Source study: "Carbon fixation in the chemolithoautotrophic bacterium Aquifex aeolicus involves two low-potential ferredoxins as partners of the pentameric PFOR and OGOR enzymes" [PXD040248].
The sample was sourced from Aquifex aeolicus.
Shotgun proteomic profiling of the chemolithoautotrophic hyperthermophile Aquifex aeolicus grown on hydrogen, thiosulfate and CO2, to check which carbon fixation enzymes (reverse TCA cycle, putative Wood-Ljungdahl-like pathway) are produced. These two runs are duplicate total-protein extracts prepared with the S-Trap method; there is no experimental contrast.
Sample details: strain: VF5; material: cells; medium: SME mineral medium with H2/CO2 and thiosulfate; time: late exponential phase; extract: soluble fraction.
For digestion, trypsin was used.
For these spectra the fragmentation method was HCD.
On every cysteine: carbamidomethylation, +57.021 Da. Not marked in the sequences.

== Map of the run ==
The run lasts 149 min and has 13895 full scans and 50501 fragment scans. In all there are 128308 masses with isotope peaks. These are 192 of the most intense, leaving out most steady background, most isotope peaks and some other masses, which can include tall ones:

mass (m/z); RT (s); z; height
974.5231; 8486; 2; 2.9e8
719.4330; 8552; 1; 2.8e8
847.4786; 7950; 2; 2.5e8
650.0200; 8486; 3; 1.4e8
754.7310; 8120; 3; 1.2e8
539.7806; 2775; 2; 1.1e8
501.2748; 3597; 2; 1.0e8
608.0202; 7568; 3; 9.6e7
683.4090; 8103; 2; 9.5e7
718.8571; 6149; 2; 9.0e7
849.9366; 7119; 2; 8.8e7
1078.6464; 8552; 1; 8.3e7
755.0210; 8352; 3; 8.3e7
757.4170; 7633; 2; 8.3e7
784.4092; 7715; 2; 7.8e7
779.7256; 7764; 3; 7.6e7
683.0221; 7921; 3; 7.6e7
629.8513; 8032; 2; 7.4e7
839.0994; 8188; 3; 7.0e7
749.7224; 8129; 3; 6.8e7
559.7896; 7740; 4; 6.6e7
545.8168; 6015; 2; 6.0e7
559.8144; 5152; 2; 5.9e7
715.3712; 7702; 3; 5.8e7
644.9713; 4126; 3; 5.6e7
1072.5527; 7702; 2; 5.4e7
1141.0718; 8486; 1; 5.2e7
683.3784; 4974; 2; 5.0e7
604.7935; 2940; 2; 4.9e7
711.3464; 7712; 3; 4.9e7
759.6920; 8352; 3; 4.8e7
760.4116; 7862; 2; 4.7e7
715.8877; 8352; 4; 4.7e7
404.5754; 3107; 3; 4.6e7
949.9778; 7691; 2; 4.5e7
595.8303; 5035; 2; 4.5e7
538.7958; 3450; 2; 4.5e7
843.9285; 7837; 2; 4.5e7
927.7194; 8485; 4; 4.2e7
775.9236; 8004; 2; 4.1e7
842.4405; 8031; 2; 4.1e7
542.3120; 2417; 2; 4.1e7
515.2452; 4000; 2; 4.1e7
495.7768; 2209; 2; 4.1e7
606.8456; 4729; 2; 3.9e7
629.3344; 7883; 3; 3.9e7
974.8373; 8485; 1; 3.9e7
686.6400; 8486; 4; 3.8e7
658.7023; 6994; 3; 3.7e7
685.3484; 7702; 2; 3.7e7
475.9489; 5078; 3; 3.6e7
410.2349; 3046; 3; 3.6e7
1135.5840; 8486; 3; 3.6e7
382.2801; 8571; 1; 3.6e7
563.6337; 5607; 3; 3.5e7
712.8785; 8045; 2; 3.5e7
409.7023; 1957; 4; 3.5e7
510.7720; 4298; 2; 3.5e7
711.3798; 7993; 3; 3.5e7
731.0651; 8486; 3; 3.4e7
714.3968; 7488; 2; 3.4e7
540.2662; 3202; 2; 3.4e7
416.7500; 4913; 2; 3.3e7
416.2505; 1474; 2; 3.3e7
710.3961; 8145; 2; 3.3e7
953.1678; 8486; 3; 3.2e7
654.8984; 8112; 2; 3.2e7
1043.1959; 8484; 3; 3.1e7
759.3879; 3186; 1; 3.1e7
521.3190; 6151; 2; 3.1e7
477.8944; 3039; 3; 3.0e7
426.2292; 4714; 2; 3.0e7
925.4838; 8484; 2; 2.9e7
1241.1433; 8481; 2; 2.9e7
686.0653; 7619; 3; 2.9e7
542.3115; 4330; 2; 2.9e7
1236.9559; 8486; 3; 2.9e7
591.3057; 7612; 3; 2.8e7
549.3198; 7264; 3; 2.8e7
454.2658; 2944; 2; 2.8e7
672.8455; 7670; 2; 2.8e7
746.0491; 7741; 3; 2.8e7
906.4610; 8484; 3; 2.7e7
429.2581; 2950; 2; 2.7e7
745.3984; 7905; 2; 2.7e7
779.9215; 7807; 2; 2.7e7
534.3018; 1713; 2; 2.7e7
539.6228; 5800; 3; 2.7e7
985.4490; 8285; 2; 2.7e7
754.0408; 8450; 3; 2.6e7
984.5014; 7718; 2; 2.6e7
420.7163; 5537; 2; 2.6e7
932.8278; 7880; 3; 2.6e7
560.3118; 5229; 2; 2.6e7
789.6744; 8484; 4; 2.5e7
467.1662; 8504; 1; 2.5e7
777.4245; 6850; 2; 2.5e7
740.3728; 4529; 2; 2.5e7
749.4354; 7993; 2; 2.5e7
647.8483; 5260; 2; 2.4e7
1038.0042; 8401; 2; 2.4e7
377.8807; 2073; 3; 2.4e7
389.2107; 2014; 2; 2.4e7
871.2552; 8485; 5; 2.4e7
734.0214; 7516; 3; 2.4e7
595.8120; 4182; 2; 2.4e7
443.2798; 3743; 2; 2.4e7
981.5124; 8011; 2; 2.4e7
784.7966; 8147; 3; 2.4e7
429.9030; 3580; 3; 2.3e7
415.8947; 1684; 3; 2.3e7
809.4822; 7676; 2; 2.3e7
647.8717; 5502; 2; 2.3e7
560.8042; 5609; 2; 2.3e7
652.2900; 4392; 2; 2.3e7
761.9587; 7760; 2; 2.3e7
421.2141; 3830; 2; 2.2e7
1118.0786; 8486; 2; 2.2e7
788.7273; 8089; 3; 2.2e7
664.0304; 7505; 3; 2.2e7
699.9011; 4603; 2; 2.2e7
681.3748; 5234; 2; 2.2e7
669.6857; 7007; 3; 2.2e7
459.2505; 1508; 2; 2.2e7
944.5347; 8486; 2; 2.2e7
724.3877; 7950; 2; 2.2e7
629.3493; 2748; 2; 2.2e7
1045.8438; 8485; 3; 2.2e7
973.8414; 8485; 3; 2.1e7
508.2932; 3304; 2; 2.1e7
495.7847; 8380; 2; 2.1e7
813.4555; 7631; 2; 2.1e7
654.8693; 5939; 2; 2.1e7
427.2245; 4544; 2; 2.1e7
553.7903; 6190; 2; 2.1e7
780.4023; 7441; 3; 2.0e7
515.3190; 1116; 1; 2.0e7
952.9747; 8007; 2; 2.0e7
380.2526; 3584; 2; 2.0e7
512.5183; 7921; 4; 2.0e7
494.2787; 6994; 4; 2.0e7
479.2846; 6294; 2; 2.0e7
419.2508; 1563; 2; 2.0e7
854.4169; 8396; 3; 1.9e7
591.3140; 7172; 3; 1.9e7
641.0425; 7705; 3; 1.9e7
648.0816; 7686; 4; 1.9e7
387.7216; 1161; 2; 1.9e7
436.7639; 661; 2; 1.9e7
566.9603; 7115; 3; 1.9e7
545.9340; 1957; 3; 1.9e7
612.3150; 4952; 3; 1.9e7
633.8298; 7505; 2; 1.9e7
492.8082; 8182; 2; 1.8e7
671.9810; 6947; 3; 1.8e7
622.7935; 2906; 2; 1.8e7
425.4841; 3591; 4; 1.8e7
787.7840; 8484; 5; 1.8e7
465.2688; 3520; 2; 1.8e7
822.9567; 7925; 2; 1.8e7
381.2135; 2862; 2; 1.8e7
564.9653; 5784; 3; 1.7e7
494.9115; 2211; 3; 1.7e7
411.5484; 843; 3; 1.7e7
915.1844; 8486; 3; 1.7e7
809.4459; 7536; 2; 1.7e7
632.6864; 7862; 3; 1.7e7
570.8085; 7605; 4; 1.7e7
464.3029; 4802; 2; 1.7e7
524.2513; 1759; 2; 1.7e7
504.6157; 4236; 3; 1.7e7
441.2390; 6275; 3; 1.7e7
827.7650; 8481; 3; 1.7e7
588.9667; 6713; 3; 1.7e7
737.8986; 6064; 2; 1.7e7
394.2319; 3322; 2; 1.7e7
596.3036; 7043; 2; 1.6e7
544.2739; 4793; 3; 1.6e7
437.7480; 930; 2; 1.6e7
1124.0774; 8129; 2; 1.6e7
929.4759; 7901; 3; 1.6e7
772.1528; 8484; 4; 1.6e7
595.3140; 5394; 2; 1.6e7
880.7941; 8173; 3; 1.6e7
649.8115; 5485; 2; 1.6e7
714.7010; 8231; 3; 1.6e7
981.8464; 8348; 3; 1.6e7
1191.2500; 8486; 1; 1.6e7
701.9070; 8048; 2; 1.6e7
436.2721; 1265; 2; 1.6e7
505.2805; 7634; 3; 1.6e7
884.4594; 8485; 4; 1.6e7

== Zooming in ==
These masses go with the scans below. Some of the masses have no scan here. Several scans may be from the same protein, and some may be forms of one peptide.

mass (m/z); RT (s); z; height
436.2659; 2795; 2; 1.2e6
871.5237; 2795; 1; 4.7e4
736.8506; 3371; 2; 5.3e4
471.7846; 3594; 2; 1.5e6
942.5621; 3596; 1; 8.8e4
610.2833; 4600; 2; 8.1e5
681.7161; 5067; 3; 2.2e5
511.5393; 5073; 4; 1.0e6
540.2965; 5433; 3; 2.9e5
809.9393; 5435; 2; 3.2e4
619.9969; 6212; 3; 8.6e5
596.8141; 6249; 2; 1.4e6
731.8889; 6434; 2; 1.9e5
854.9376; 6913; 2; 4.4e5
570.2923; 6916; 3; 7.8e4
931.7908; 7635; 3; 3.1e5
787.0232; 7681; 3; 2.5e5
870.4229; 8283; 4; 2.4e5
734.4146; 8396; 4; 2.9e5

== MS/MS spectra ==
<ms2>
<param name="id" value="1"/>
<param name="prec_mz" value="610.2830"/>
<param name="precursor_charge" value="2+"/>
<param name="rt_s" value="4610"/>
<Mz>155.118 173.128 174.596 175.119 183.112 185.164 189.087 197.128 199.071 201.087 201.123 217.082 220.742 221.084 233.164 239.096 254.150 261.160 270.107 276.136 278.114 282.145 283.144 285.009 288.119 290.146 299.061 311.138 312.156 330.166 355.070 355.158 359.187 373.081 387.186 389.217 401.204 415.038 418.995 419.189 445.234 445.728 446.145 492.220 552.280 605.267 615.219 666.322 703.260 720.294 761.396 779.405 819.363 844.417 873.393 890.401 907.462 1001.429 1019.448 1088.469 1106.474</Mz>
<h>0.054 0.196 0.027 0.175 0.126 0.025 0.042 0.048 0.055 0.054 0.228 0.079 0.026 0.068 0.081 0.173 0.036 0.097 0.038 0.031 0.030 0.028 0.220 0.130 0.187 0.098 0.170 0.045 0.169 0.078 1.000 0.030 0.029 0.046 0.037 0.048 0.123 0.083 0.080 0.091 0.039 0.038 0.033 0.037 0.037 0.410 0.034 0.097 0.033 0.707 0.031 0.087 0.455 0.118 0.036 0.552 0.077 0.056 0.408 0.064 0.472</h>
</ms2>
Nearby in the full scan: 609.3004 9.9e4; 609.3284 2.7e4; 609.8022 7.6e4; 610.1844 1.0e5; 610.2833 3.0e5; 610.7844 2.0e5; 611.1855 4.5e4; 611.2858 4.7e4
Peak assignments:
* 175.119 = y1
* 290.146 = y2
* 419.189 = y3
* 605.267 = y4
* 720.294 = y5
* 819.363 = y6
* 890.401 = y7
* 1019.448 = y8
* 1106.474 = y9
* 201.123 = b2
* 330.166 = b3
* 401.204 = b4
* 1001.429 = y8-H2O
* 1088.469 = y9-H2O
* 183.112 = b2-H2O
* 312.156 = b3-H2O
* 173.128 = a2
* 189.087 = int SE-CO
* 199.071 = int SE-H2O
* 201.087 = int EA
* 217.082 = int SE
* 270.107 = int SEA-H2O
* 288.119 = int SEA
* 387.186 = int SEAV
Ranking:
1. LSEAVDWEDR [99%]
Likely co-fragmented peptide: YFQLNYNQK [z=2] - b2 311.138, y3 389.217, b4 552.280, b5 666.322, y6 779.405, y7 907.462

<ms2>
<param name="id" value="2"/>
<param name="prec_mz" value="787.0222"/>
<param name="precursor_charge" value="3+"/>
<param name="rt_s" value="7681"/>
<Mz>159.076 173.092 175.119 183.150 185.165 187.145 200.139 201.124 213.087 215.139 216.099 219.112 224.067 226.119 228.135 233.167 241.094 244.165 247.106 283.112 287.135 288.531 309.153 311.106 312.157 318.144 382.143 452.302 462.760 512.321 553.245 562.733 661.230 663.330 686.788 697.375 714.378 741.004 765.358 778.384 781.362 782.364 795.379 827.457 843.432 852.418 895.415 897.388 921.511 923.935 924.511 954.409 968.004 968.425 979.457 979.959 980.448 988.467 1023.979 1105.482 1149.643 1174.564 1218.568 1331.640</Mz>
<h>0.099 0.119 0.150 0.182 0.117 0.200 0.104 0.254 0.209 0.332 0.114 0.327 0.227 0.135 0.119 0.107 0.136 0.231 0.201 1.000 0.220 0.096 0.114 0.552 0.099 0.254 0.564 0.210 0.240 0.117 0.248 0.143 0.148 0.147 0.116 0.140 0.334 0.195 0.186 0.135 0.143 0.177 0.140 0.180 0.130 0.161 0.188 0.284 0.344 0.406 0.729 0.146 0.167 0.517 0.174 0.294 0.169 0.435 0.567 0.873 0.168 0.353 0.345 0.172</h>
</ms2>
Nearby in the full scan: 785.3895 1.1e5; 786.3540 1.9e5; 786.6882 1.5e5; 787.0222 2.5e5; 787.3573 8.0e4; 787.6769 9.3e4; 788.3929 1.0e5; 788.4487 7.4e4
Peak assignments:
* 175.119 = y1
* 782.364 = y6
* 897.388 = y7
* 968.425 = y8
* 1105.482 = y9
* 553.245 = y9²⁺
* 1218.568 = y10
* 1331.640 = y11
* 795.379 = y13²⁺
* 923.935 = y16²⁺
* 988.467 = y17²⁺
* 1023.979 = y18²⁺
* 311.106 = b2
* 382.143 = b3
* 979.457 = y17-H2O²⁺
* 247.106 = b2-CH4SO
* 318.144 = b3-CH4SO
* 283.112 = a2
* 201.124 = int SL
* 979.959 = y17-H2O²⁺ isotope
Ranking:
1. M(+15.99)YAEGSLEELLHADNCGYIR at M+2 [99%]

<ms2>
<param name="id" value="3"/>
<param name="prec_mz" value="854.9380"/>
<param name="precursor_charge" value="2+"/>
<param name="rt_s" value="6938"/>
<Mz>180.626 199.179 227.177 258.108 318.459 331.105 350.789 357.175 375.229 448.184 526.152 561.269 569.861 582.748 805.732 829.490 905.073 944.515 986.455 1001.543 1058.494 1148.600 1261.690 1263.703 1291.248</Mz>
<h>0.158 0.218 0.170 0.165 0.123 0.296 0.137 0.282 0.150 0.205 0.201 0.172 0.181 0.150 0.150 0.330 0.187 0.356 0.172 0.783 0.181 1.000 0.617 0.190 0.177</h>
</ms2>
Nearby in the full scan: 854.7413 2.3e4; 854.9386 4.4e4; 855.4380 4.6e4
Peak assignments:
* 375.229 = y3
* 829.490 = y9
* 944.515 = y10
* 1001.543 = y11
* 1148.600 = y12
* 1261.690 = y13
* 448.184 = b4
* 561.269 = b5
* 331.105 = b3-H2O
Ranking:
1. STCVLFGDGAGAVVVTR [90%]

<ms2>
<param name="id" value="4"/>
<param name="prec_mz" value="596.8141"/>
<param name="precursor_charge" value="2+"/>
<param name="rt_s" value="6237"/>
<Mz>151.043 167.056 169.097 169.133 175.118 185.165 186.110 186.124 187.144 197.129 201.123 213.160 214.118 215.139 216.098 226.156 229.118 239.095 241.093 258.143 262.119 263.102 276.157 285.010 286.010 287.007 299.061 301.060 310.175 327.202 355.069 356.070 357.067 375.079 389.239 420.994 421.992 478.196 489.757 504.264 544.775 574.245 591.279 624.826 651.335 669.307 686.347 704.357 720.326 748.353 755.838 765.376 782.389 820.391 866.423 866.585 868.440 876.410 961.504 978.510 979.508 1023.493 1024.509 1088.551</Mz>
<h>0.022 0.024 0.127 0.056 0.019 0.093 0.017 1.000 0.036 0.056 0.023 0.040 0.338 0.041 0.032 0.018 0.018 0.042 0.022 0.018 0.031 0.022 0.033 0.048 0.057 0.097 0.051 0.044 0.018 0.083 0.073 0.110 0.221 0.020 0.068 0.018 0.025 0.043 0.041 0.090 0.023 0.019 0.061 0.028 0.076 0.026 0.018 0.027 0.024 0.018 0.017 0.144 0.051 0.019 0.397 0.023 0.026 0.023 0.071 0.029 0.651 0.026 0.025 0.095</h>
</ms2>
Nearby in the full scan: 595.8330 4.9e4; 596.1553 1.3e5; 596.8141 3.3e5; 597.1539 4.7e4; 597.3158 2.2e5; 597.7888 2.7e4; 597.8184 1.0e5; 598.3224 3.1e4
Peak assignments:
* 276.157 = y2
* 389.239 = y3
* 504.264 = y4
* 651.335 = y5
* 765.376 = y6
* 866.423 = y7
* 979.508 = y8
* 214.118 = b2
* 327.202 = b3
* 258.143 = y2-H2O
* 748.353 = y6-NH3
* 961.504 = y8-H2O
* 310.175 = b3-NH3
* 186.124 = a2
* 185.165 = int VL-CO
* 187.144 = int LT-CO
* 197.129 = int LT-H2O
* 201.123 = int DL-CO
* 213.160 = int VL
* 215.139 = int LT
* 216.098 = int TN
* 229.118 = int DL
* 262.119 = int NF
* 263.102 = int FD
* 478.196 = int TNFD
Ranking:
1. NVLTNFDLEK [99%]

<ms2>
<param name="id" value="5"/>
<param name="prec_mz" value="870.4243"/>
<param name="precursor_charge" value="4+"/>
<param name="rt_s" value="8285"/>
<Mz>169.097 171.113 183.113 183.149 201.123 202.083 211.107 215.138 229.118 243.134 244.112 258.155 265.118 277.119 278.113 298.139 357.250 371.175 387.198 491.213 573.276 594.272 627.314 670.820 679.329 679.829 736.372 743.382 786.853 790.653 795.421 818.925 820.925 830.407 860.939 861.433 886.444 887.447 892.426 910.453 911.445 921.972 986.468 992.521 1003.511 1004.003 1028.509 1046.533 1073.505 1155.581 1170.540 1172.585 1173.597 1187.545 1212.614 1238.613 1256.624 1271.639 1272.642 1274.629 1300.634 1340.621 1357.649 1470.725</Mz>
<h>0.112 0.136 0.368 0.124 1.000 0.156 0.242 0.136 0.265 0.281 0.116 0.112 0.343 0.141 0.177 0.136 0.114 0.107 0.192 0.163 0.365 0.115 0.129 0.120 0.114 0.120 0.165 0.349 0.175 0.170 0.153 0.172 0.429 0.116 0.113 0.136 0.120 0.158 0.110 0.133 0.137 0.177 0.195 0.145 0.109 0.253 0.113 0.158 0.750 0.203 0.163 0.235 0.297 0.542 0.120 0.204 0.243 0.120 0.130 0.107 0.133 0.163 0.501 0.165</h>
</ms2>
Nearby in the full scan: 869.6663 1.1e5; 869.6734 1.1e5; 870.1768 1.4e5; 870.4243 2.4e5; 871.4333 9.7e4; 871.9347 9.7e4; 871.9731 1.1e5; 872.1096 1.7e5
Peak assignments: nothing assigned
Ranking: none found

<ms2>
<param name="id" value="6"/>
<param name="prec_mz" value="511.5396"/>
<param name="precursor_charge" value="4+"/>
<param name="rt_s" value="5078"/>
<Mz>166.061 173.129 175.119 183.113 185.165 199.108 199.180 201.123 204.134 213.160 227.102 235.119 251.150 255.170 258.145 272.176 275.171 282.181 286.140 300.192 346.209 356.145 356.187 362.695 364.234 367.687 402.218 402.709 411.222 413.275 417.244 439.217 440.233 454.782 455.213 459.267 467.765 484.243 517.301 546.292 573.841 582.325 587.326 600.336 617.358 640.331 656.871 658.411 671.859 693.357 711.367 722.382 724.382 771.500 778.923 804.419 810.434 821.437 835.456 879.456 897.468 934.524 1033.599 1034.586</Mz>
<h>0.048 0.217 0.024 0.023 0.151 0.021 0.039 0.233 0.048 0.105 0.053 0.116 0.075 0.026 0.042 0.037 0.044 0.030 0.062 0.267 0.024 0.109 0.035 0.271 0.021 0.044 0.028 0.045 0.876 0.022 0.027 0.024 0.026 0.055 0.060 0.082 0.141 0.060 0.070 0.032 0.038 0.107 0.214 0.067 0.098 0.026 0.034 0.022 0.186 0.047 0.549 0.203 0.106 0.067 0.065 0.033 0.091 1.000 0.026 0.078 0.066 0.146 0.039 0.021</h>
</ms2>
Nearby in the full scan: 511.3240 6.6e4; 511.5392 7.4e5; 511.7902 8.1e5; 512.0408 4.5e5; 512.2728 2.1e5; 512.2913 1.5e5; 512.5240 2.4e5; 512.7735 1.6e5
Peak assignments:
* 175.119 = y1
* 459.267 = y4
* 587.326 = y5
* 724.382 = y6
* 362.695 = y6²⁺
* 821.437 = y7
* 411.222 = y7²⁺
* 934.524 = y8
* 467.765 = y8²⁺
* 1033.599 = y9
* 517.301 = y9²⁺
* 573.841 = y10²⁺
* 617.358 = y11²⁺
* 582.325 = b6
* 711.367 = b7
* 356.187 = b7²⁺
* 810.434 = b8
* 897.468 = b9
* 804.419 = y7-NH3
* 402.709 = y7-NH3²⁺
* 835.456 = y15-H2O²⁺
* 693.357 = b7-H2O
* 879.456 = b9-H2O
* 440.233 = b9-H2O²⁺
* 173.129 = int SL-CO
* 183.113 = int SL-H2O
* 185.165 = int LV-CO
* 199.108 = int PE-CO
* 201.123 = int SL
* 213.160 = int LV
* 227.102 = int PE
* 235.119 = int PH
* 282.181 = int VSL-H2O
* 300.192 = int VSL
* 356.145 = int PEE
* 413.275 = int SLVI
* 455.213 = int PEEV
* 484.243 = int KPEE
Ranking:
1. AGVKPEEVSLVIPHQANVR [99%]

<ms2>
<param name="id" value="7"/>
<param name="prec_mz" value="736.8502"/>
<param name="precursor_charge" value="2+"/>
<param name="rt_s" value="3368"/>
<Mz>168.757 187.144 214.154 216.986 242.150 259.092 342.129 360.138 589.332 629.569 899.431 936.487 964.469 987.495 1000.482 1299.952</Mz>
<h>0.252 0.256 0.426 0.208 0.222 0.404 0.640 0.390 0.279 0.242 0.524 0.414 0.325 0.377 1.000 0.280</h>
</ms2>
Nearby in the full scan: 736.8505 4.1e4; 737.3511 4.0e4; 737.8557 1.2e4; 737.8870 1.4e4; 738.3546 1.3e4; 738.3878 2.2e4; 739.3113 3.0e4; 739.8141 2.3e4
Peak assignments:
* 589.332 = y6
* 899.431 = y8
* 1000.482 = y9
* 259.092 = b2
* 360.138 = b3
* 342.129 = b3-H2O
Ranking:
1. EETITYM(+15.99)ATQAAK [90%]

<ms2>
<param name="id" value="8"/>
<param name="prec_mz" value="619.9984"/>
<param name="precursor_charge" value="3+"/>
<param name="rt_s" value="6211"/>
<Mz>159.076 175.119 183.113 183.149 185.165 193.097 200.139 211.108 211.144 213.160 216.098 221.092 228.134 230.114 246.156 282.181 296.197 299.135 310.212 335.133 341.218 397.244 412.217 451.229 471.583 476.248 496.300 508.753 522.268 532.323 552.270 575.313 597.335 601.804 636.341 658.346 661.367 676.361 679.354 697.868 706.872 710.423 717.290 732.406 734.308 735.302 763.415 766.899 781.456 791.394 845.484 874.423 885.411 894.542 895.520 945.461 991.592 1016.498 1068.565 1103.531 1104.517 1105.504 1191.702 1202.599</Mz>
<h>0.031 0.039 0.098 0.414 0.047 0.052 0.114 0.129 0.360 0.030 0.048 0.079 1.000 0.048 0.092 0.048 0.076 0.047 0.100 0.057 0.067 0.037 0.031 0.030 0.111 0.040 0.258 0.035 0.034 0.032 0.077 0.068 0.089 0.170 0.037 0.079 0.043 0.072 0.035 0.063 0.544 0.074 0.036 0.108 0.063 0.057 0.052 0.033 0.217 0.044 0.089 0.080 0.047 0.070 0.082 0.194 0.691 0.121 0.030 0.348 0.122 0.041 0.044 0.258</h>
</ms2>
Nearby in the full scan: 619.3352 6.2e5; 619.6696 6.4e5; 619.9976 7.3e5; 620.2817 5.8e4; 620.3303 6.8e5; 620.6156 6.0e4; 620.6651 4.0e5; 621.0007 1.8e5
Peak assignments:
* 597.335 = y5
* 710.423 = y6
* 781.456 = y7
* 894.542 = y8
* 991.592 = y9
* 496.300 = y9²⁺
* 1191.702 = y11
* 221.092 = b2
* 193.097 = a2
* 230.114 = int SAA
* 282.181 = int PIA
* 451.229 = int ALHE
* 532.323 = int PIALH
* 661.367 = int PIALHE
Ranking:
1. YGN(+0.98)TSAASIPIALHEAIK at M+1 [60%]
2. YGNTSAASIPIALHEAIK at M+2 [25%]
The 1 Da shift has two readings: isotope or deamidation.

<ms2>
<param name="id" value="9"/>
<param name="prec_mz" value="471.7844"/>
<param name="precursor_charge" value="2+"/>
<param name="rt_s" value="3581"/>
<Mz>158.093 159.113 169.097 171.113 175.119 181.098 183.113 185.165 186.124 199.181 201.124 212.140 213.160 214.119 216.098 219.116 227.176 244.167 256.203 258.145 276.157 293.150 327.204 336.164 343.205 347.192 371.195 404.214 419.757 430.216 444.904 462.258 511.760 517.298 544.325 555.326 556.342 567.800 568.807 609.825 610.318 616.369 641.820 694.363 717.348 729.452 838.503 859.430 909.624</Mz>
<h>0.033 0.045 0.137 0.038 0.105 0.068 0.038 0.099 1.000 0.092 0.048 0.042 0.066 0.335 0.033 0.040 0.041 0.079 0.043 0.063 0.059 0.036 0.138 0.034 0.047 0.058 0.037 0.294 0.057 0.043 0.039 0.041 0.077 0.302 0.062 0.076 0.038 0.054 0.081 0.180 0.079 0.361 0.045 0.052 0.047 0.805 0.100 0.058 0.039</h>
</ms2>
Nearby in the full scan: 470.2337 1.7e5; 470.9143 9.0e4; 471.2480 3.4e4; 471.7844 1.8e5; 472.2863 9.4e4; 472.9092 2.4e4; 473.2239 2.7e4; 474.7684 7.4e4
Peak assignments:
* 276.157 = y2
* 347.192 = y3
* 404.214 = y4
* 517.298 = y5
* 616.369 = y6
* 729.452 = y7
* 214.119 = b2
* 327.204 = b3
* 258.145 = y2-H2O
* 186.124 = a2
* 171.113 = int IG
* 185.165 = int VL-CO
* 213.160 = int VL
* 371.195 = int IGAE
Ranking:
1. NVLVIGAEK [99%]

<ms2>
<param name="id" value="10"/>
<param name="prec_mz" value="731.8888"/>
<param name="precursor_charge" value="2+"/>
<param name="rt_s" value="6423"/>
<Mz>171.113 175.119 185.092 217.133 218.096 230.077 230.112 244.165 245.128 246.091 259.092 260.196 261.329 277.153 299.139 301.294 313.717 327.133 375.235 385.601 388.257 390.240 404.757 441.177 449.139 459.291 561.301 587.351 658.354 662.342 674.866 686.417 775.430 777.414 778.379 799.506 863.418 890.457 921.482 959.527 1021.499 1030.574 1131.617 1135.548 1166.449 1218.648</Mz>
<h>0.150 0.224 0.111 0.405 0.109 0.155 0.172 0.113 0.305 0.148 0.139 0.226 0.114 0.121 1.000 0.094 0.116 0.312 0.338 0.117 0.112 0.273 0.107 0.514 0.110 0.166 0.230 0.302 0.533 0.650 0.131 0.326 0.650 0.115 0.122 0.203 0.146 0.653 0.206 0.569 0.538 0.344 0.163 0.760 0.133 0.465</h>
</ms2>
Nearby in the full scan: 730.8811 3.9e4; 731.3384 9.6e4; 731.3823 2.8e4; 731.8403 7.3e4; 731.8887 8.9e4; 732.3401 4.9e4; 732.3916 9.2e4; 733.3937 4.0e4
Peak assignments:
* 260.196 = y2
* 388.257 = y3
* 459.291 = y4
* 587.351 = y5
* 686.417 = y6
* 799.506 = y7
* 959.527 = y8
* 1030.574 = y9
* 1131.617 = y10
* 1218.648 = y11
* 658.354 = y12²⁺
* 245.128 = b2
* 217.133 = a2
Ranking:
1. FPSTACLVQAQLK [99%]
Likely co-fragmented peptide: YYNMDITADSLR [z=2] - y1 175.119, b2 327.133, y3 375.235, b3 441.177, y5 561.301, y6 662.342, y7 775.430, y8 890.457, y9 1021.499

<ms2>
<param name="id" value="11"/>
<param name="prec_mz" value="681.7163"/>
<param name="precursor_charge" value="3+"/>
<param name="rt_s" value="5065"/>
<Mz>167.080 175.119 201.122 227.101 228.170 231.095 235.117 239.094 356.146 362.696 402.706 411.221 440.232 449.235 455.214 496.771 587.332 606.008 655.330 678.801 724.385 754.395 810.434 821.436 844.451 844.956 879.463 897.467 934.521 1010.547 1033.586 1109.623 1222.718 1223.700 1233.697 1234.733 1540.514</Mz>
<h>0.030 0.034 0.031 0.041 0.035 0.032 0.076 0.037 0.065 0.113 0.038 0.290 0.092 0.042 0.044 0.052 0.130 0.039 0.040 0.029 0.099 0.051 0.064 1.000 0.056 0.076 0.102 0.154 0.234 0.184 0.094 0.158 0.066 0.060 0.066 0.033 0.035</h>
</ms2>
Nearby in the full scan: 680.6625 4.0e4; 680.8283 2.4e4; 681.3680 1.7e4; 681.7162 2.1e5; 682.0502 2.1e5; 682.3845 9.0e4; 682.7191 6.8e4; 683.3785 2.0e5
The same neutral mass as scan 6, in a different charge state and at about the same time. The peaks in common include that scan's y1, y5, y6, y6²⁺, y7, y7²⁺, y8 and y9.
Peak assignments:
* 175.119 = y1
* 587.332 = y5
* 724.385 = y6
* 362.696 = y6²⁺
* 821.436 = y7
* 411.221 = y7²⁺
* 934.521 = y8
* 1033.586 = y9
* 1233.697 = y11
* 844.451 = y15²⁺
* 606.008 = y16³⁺
* 810.434 = b8
* 897.467 = b9
* 449.235 = b9²⁺
* 1010.547 = b10
* 1109.623 = b11
* 1222.718 = b12
* 402.706 = y7-NH3²⁺
* 879.463 = b9-H2O
* 440.232 = b9-H2O²⁺
* 496.771 = b10-H2O²⁺
* 201.122 = int SL
* 227.101 = int PE
* 228.170 = int VK
* 235.117 = int PH
* 356.146 = int PEE
* 455.214 = int PEEV
* 655.330 = int PEEVSL
* 844.956 = y15²⁺ isotope
Ranking:
1. AGVKPEEVSLVIPHQANVR [99%]

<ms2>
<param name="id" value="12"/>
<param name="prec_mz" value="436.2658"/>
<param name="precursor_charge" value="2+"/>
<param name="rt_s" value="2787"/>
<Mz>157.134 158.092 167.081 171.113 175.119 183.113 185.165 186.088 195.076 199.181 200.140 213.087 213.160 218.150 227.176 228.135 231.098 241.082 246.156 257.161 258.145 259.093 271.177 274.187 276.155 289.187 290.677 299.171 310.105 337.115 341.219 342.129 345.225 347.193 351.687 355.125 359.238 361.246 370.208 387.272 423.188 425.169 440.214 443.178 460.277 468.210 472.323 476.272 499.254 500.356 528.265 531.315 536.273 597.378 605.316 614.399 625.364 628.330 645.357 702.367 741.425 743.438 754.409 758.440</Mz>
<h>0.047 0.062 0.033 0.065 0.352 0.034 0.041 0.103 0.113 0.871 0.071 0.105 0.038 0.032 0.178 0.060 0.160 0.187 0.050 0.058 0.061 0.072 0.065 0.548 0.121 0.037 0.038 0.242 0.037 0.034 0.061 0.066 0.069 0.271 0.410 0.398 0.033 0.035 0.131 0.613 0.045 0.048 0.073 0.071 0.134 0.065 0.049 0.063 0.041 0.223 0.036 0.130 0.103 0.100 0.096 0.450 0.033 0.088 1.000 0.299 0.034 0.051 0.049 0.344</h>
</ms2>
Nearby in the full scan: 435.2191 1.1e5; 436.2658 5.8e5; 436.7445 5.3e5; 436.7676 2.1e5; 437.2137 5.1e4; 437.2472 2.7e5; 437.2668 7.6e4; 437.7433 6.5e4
Peak assignments:
* 276.155 = y2
* 347.193 = y3
* 460.277 = y4
* 531.315 = y5
* 645.357 = y6
* 758.440 = y7
* 227.176 = b2
* 341.219 = b3
* 258.145 = y2-H2O
* 628.330 = y6-NH3
* 199.181 = a2
* 299.171 = int INA
* 370.208 = int NALA
Ranking:
1. IINALAEK [99%]
Likely co-fragmented peptide: EENLIVR [z=2] - y1 175.119, b2 259.093, y2 274.187, y3 387.272, y4 500.356, y5 614.399, y6 743.438

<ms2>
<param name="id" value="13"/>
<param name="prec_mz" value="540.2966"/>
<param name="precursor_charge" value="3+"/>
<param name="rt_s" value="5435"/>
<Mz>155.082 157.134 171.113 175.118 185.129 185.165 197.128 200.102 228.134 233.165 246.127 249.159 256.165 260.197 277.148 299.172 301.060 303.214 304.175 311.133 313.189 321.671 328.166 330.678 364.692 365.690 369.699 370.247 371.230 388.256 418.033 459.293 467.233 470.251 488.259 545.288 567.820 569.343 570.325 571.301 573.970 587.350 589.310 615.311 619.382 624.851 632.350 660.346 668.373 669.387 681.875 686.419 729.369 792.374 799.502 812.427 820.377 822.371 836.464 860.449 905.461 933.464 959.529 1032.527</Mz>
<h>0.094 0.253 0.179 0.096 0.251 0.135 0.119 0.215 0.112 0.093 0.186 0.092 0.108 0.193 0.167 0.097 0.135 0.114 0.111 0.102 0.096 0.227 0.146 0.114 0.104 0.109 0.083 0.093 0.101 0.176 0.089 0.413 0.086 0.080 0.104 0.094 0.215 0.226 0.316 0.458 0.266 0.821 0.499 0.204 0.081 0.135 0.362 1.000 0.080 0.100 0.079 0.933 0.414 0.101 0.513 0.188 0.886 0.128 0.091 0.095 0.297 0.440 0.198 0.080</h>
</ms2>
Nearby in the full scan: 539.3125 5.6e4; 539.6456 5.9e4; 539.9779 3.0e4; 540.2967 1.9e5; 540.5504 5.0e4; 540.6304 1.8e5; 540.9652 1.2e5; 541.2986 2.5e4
Relative to scan 10, the neutral mass is about 156.10 Da heavier. The peaks in common include scan 10's y2, y3, y4, y5, y6, y7 and y8.
Peak assignments:
* 260.197 = y2
* 388.256 = y3
* 459.293 = y4
* 587.350 = y5
* 686.419 = y6
* 799.502 = y7
* 959.529 = y8
* 304.175 = b2
* 488.259 = b4
* 589.310 = b5
* 660.346 = b6
* 330.678 = b6²⁺
* 820.377 = b7
* 933.464 = b8
* 467.233 = b8²⁺
* 1032.527 = b9
* 370.247 = y3-H2O
* 371.230 = y3-NH3
* 570.325 = y5-NH3
* 669.387 = y6-NH3
* 470.251 = b4-H2O
* 571.301 = b5-H2O
* 321.671 = b6-H2O²⁺
* 632.350 = a6
* 905.461 = a8
* 200.102 = int QA
* 228.134 = int VQ
* 299.172 = int VQA
* 313.189 = int AQL
Ranking:
1. RFPSTACLVQAQLK [99%]

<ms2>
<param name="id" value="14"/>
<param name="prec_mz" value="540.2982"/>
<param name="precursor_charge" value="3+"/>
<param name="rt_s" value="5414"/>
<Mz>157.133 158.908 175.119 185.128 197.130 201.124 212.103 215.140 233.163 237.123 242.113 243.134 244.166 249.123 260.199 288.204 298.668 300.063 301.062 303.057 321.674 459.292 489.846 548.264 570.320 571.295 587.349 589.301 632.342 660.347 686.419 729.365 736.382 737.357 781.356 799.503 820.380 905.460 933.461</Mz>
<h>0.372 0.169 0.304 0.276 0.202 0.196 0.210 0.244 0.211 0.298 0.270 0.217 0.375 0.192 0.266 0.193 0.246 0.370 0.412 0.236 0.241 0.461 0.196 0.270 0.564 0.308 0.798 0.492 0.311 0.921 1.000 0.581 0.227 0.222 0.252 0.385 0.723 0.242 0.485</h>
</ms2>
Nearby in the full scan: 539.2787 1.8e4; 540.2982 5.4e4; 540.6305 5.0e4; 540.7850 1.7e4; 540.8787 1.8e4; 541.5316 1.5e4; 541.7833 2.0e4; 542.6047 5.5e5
The same precursor as scan 13 and at about the same time. The peaks in common include scan 13's b6, b7, b8, y2, y4, y5, y6 and y7.
Peak assignments:
* 260.199 = y2
* 459.292 = y4
* 587.349 = y5
* 686.419 = y6
* 799.503 = y7
* 660.347 = b6
* 820.380 = b7
* 933.461 = b8
* 570.320 = y5-NH3
* 571.295 = b5-H2O
* 321.674 = b6-H2O²⁺
* 905.460 = a8
Ranking:
1. RFPSTACLVQAQLK [99%]

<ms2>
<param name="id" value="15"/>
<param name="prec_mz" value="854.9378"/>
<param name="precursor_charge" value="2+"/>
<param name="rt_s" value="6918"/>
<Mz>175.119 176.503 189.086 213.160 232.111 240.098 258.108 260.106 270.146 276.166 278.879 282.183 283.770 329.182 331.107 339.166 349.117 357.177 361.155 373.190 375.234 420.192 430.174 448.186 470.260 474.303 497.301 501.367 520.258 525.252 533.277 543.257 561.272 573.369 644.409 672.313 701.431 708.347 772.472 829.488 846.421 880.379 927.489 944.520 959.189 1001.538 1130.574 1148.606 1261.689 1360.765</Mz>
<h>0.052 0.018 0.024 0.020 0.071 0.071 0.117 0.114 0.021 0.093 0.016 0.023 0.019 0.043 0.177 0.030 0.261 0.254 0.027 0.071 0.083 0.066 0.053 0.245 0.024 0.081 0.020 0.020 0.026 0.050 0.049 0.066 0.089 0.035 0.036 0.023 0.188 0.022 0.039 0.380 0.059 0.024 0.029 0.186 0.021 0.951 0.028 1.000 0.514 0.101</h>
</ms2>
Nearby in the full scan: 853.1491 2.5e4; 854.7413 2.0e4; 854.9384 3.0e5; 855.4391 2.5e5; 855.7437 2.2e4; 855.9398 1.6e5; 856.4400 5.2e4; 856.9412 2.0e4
The same precursor as scan 3 and at about the same time. Recurring here: scan 3's b4, b5, y3, y9, y10, y11, y12 and y13.
Peak assignments:
* 175.119 = y1
* 276.166 = y2
* 375.234 = y3
* 474.303 = y4
* 573.369 = y5
* 644.409 = y6
* 701.431 = y7
* 772.472 = y8
* 829.488 = y9
* 944.520 = y10
* 1001.538 = y11
* 1148.606 = y12
* 1261.689 = y13
* 1360.765 = y14
* 189.086 = b2
* 349.117 = b3
* 448.186 = b4
* 561.272 = b5
* 708.347 = b6
* 880.379 = b8
* 927.489 = y10-NH3
* 331.107 = b3-H2O
* 430.174 = b4-H2O
* 543.257 = b5-H2O
* 420.192 = a4
* 533.277 = a5
* 846.421 = prec-NH3²⁺
* 213.160 = int VL
* 232.111 = int CV-CO
* 260.106 = int CV
* 361.155 = int TCV
* 373.190 = int CVL
* 520.258 = int CVLF
Ranking:
1. STCVLFGDGAGAVVVTR [99%]

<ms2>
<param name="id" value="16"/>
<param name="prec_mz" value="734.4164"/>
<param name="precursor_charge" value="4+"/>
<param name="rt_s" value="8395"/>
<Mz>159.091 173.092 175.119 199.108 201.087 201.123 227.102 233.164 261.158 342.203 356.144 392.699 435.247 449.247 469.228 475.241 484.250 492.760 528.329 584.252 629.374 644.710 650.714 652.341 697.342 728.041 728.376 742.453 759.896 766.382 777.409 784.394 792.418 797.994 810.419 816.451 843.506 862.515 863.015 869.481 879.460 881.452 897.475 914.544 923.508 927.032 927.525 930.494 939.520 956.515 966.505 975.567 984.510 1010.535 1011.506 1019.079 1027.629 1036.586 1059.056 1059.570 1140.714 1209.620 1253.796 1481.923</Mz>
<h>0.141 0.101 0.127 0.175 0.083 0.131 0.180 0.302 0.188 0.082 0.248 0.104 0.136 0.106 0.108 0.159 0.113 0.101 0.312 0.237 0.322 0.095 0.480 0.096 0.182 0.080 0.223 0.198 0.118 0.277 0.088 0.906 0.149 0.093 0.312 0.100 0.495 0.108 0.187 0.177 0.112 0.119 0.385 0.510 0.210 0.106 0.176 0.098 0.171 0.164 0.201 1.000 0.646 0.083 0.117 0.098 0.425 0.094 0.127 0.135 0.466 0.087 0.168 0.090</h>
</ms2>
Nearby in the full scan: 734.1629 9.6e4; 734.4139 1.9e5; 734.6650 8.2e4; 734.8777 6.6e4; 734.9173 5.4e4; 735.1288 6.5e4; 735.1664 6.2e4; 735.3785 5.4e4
Peak assignments:
* 175.119 = y1
* 528.329 = y4
* 629.374 = y5
* 742.453 = y6
* 843.506 = y7
* 914.544 = y8
* 1027.629 = y9
* 1140.714 = y10
* 1253.796 = y11
* 1481.923 = y13
* 797.994 = y14²⁺
* 862.515 = y15²⁺
* 927.032 = y16²⁺
* 975.567 = y17²⁺
* 650.714 = y17³⁺
* 1019.079 = y18²⁺
* 201.087 = b2
* 784.394 = b7
* 392.699 = b7²⁺
* 897.475 = b8
* 449.247 = b8²⁺
* 984.510 = b9
* 492.760 = b9²⁺
* 1010.535 = b18²⁺
* 652.341 = b6-H2O
* 766.382 = b7-H2O
* 879.460 = b8-H2O
* 966.505 = b9-H2O
* 484.250 = b9-NH3²⁺
* 173.092 = a2
* 869.481 = a8
* 956.515 = a9
* 199.108 = int TP
* 201.123 = int LS
* 227.102 = int PE
* 342.203 = int LDL
* 356.144 = int PEE
* 469.228 = int PEEL
* 697.342 = int PEELDL
* 863.015 = y15²⁺ isotope
* 927.525 = y16²⁺ isotope
Ranking:
1. EALREANLSPEELDLIILATLTPQKR at M+1 [99%]

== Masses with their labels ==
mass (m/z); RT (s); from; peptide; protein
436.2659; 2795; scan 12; IINALAEK; fabH
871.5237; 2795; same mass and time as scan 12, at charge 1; IINALAEK; fabH
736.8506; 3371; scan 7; EETITYM(+15.99)ATQAAK; fabH
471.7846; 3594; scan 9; NVLVIGAEK; fabH
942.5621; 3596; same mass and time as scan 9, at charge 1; NVLVIGAEK; fabH
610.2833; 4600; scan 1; LSEAVDWEDR; fabH
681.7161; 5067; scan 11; AGVKPEEVSLVIPHQANVR; fabH
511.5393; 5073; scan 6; AGVKPEEVSLVIPHQANVR; fabH
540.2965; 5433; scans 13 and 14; RFPSTACLVQAQLK; fabH
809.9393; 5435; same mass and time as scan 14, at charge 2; RFPSTACLVQAQLK; fabH
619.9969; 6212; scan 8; YGN(+0.98)TSAASIPIALHEAIK at M+1 (uncertain); fabH
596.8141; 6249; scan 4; NVLTNFDLEK; fabH
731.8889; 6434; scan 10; FPSTACLVQAQLK; fabH
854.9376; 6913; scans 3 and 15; STCVLFGDGAGAVVVTR; fabH
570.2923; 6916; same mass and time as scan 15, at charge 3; STCVLFGDGAGAVVVTR; fabH
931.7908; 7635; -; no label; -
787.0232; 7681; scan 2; M(+15.99)YAEGSLEELLHADNCGYIR at M+2; fabH
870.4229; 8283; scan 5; no label; -
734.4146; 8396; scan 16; EALREANLSPEELDLIILATLTPQKR at M+1; fabH

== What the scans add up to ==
- Scans 1, 2, 3, 4, 6, 7, 8, 9, 10, 11, 12, 13, 14, 15 and 16: 12 peptides of Beta-ketoacyl-[acyl-carrier-protein] synthase III (fabH, O67185). These scans cover residues 15-24, 47-98, 132-167, 179-198, 223-249 and 264-281 of its 309 residues.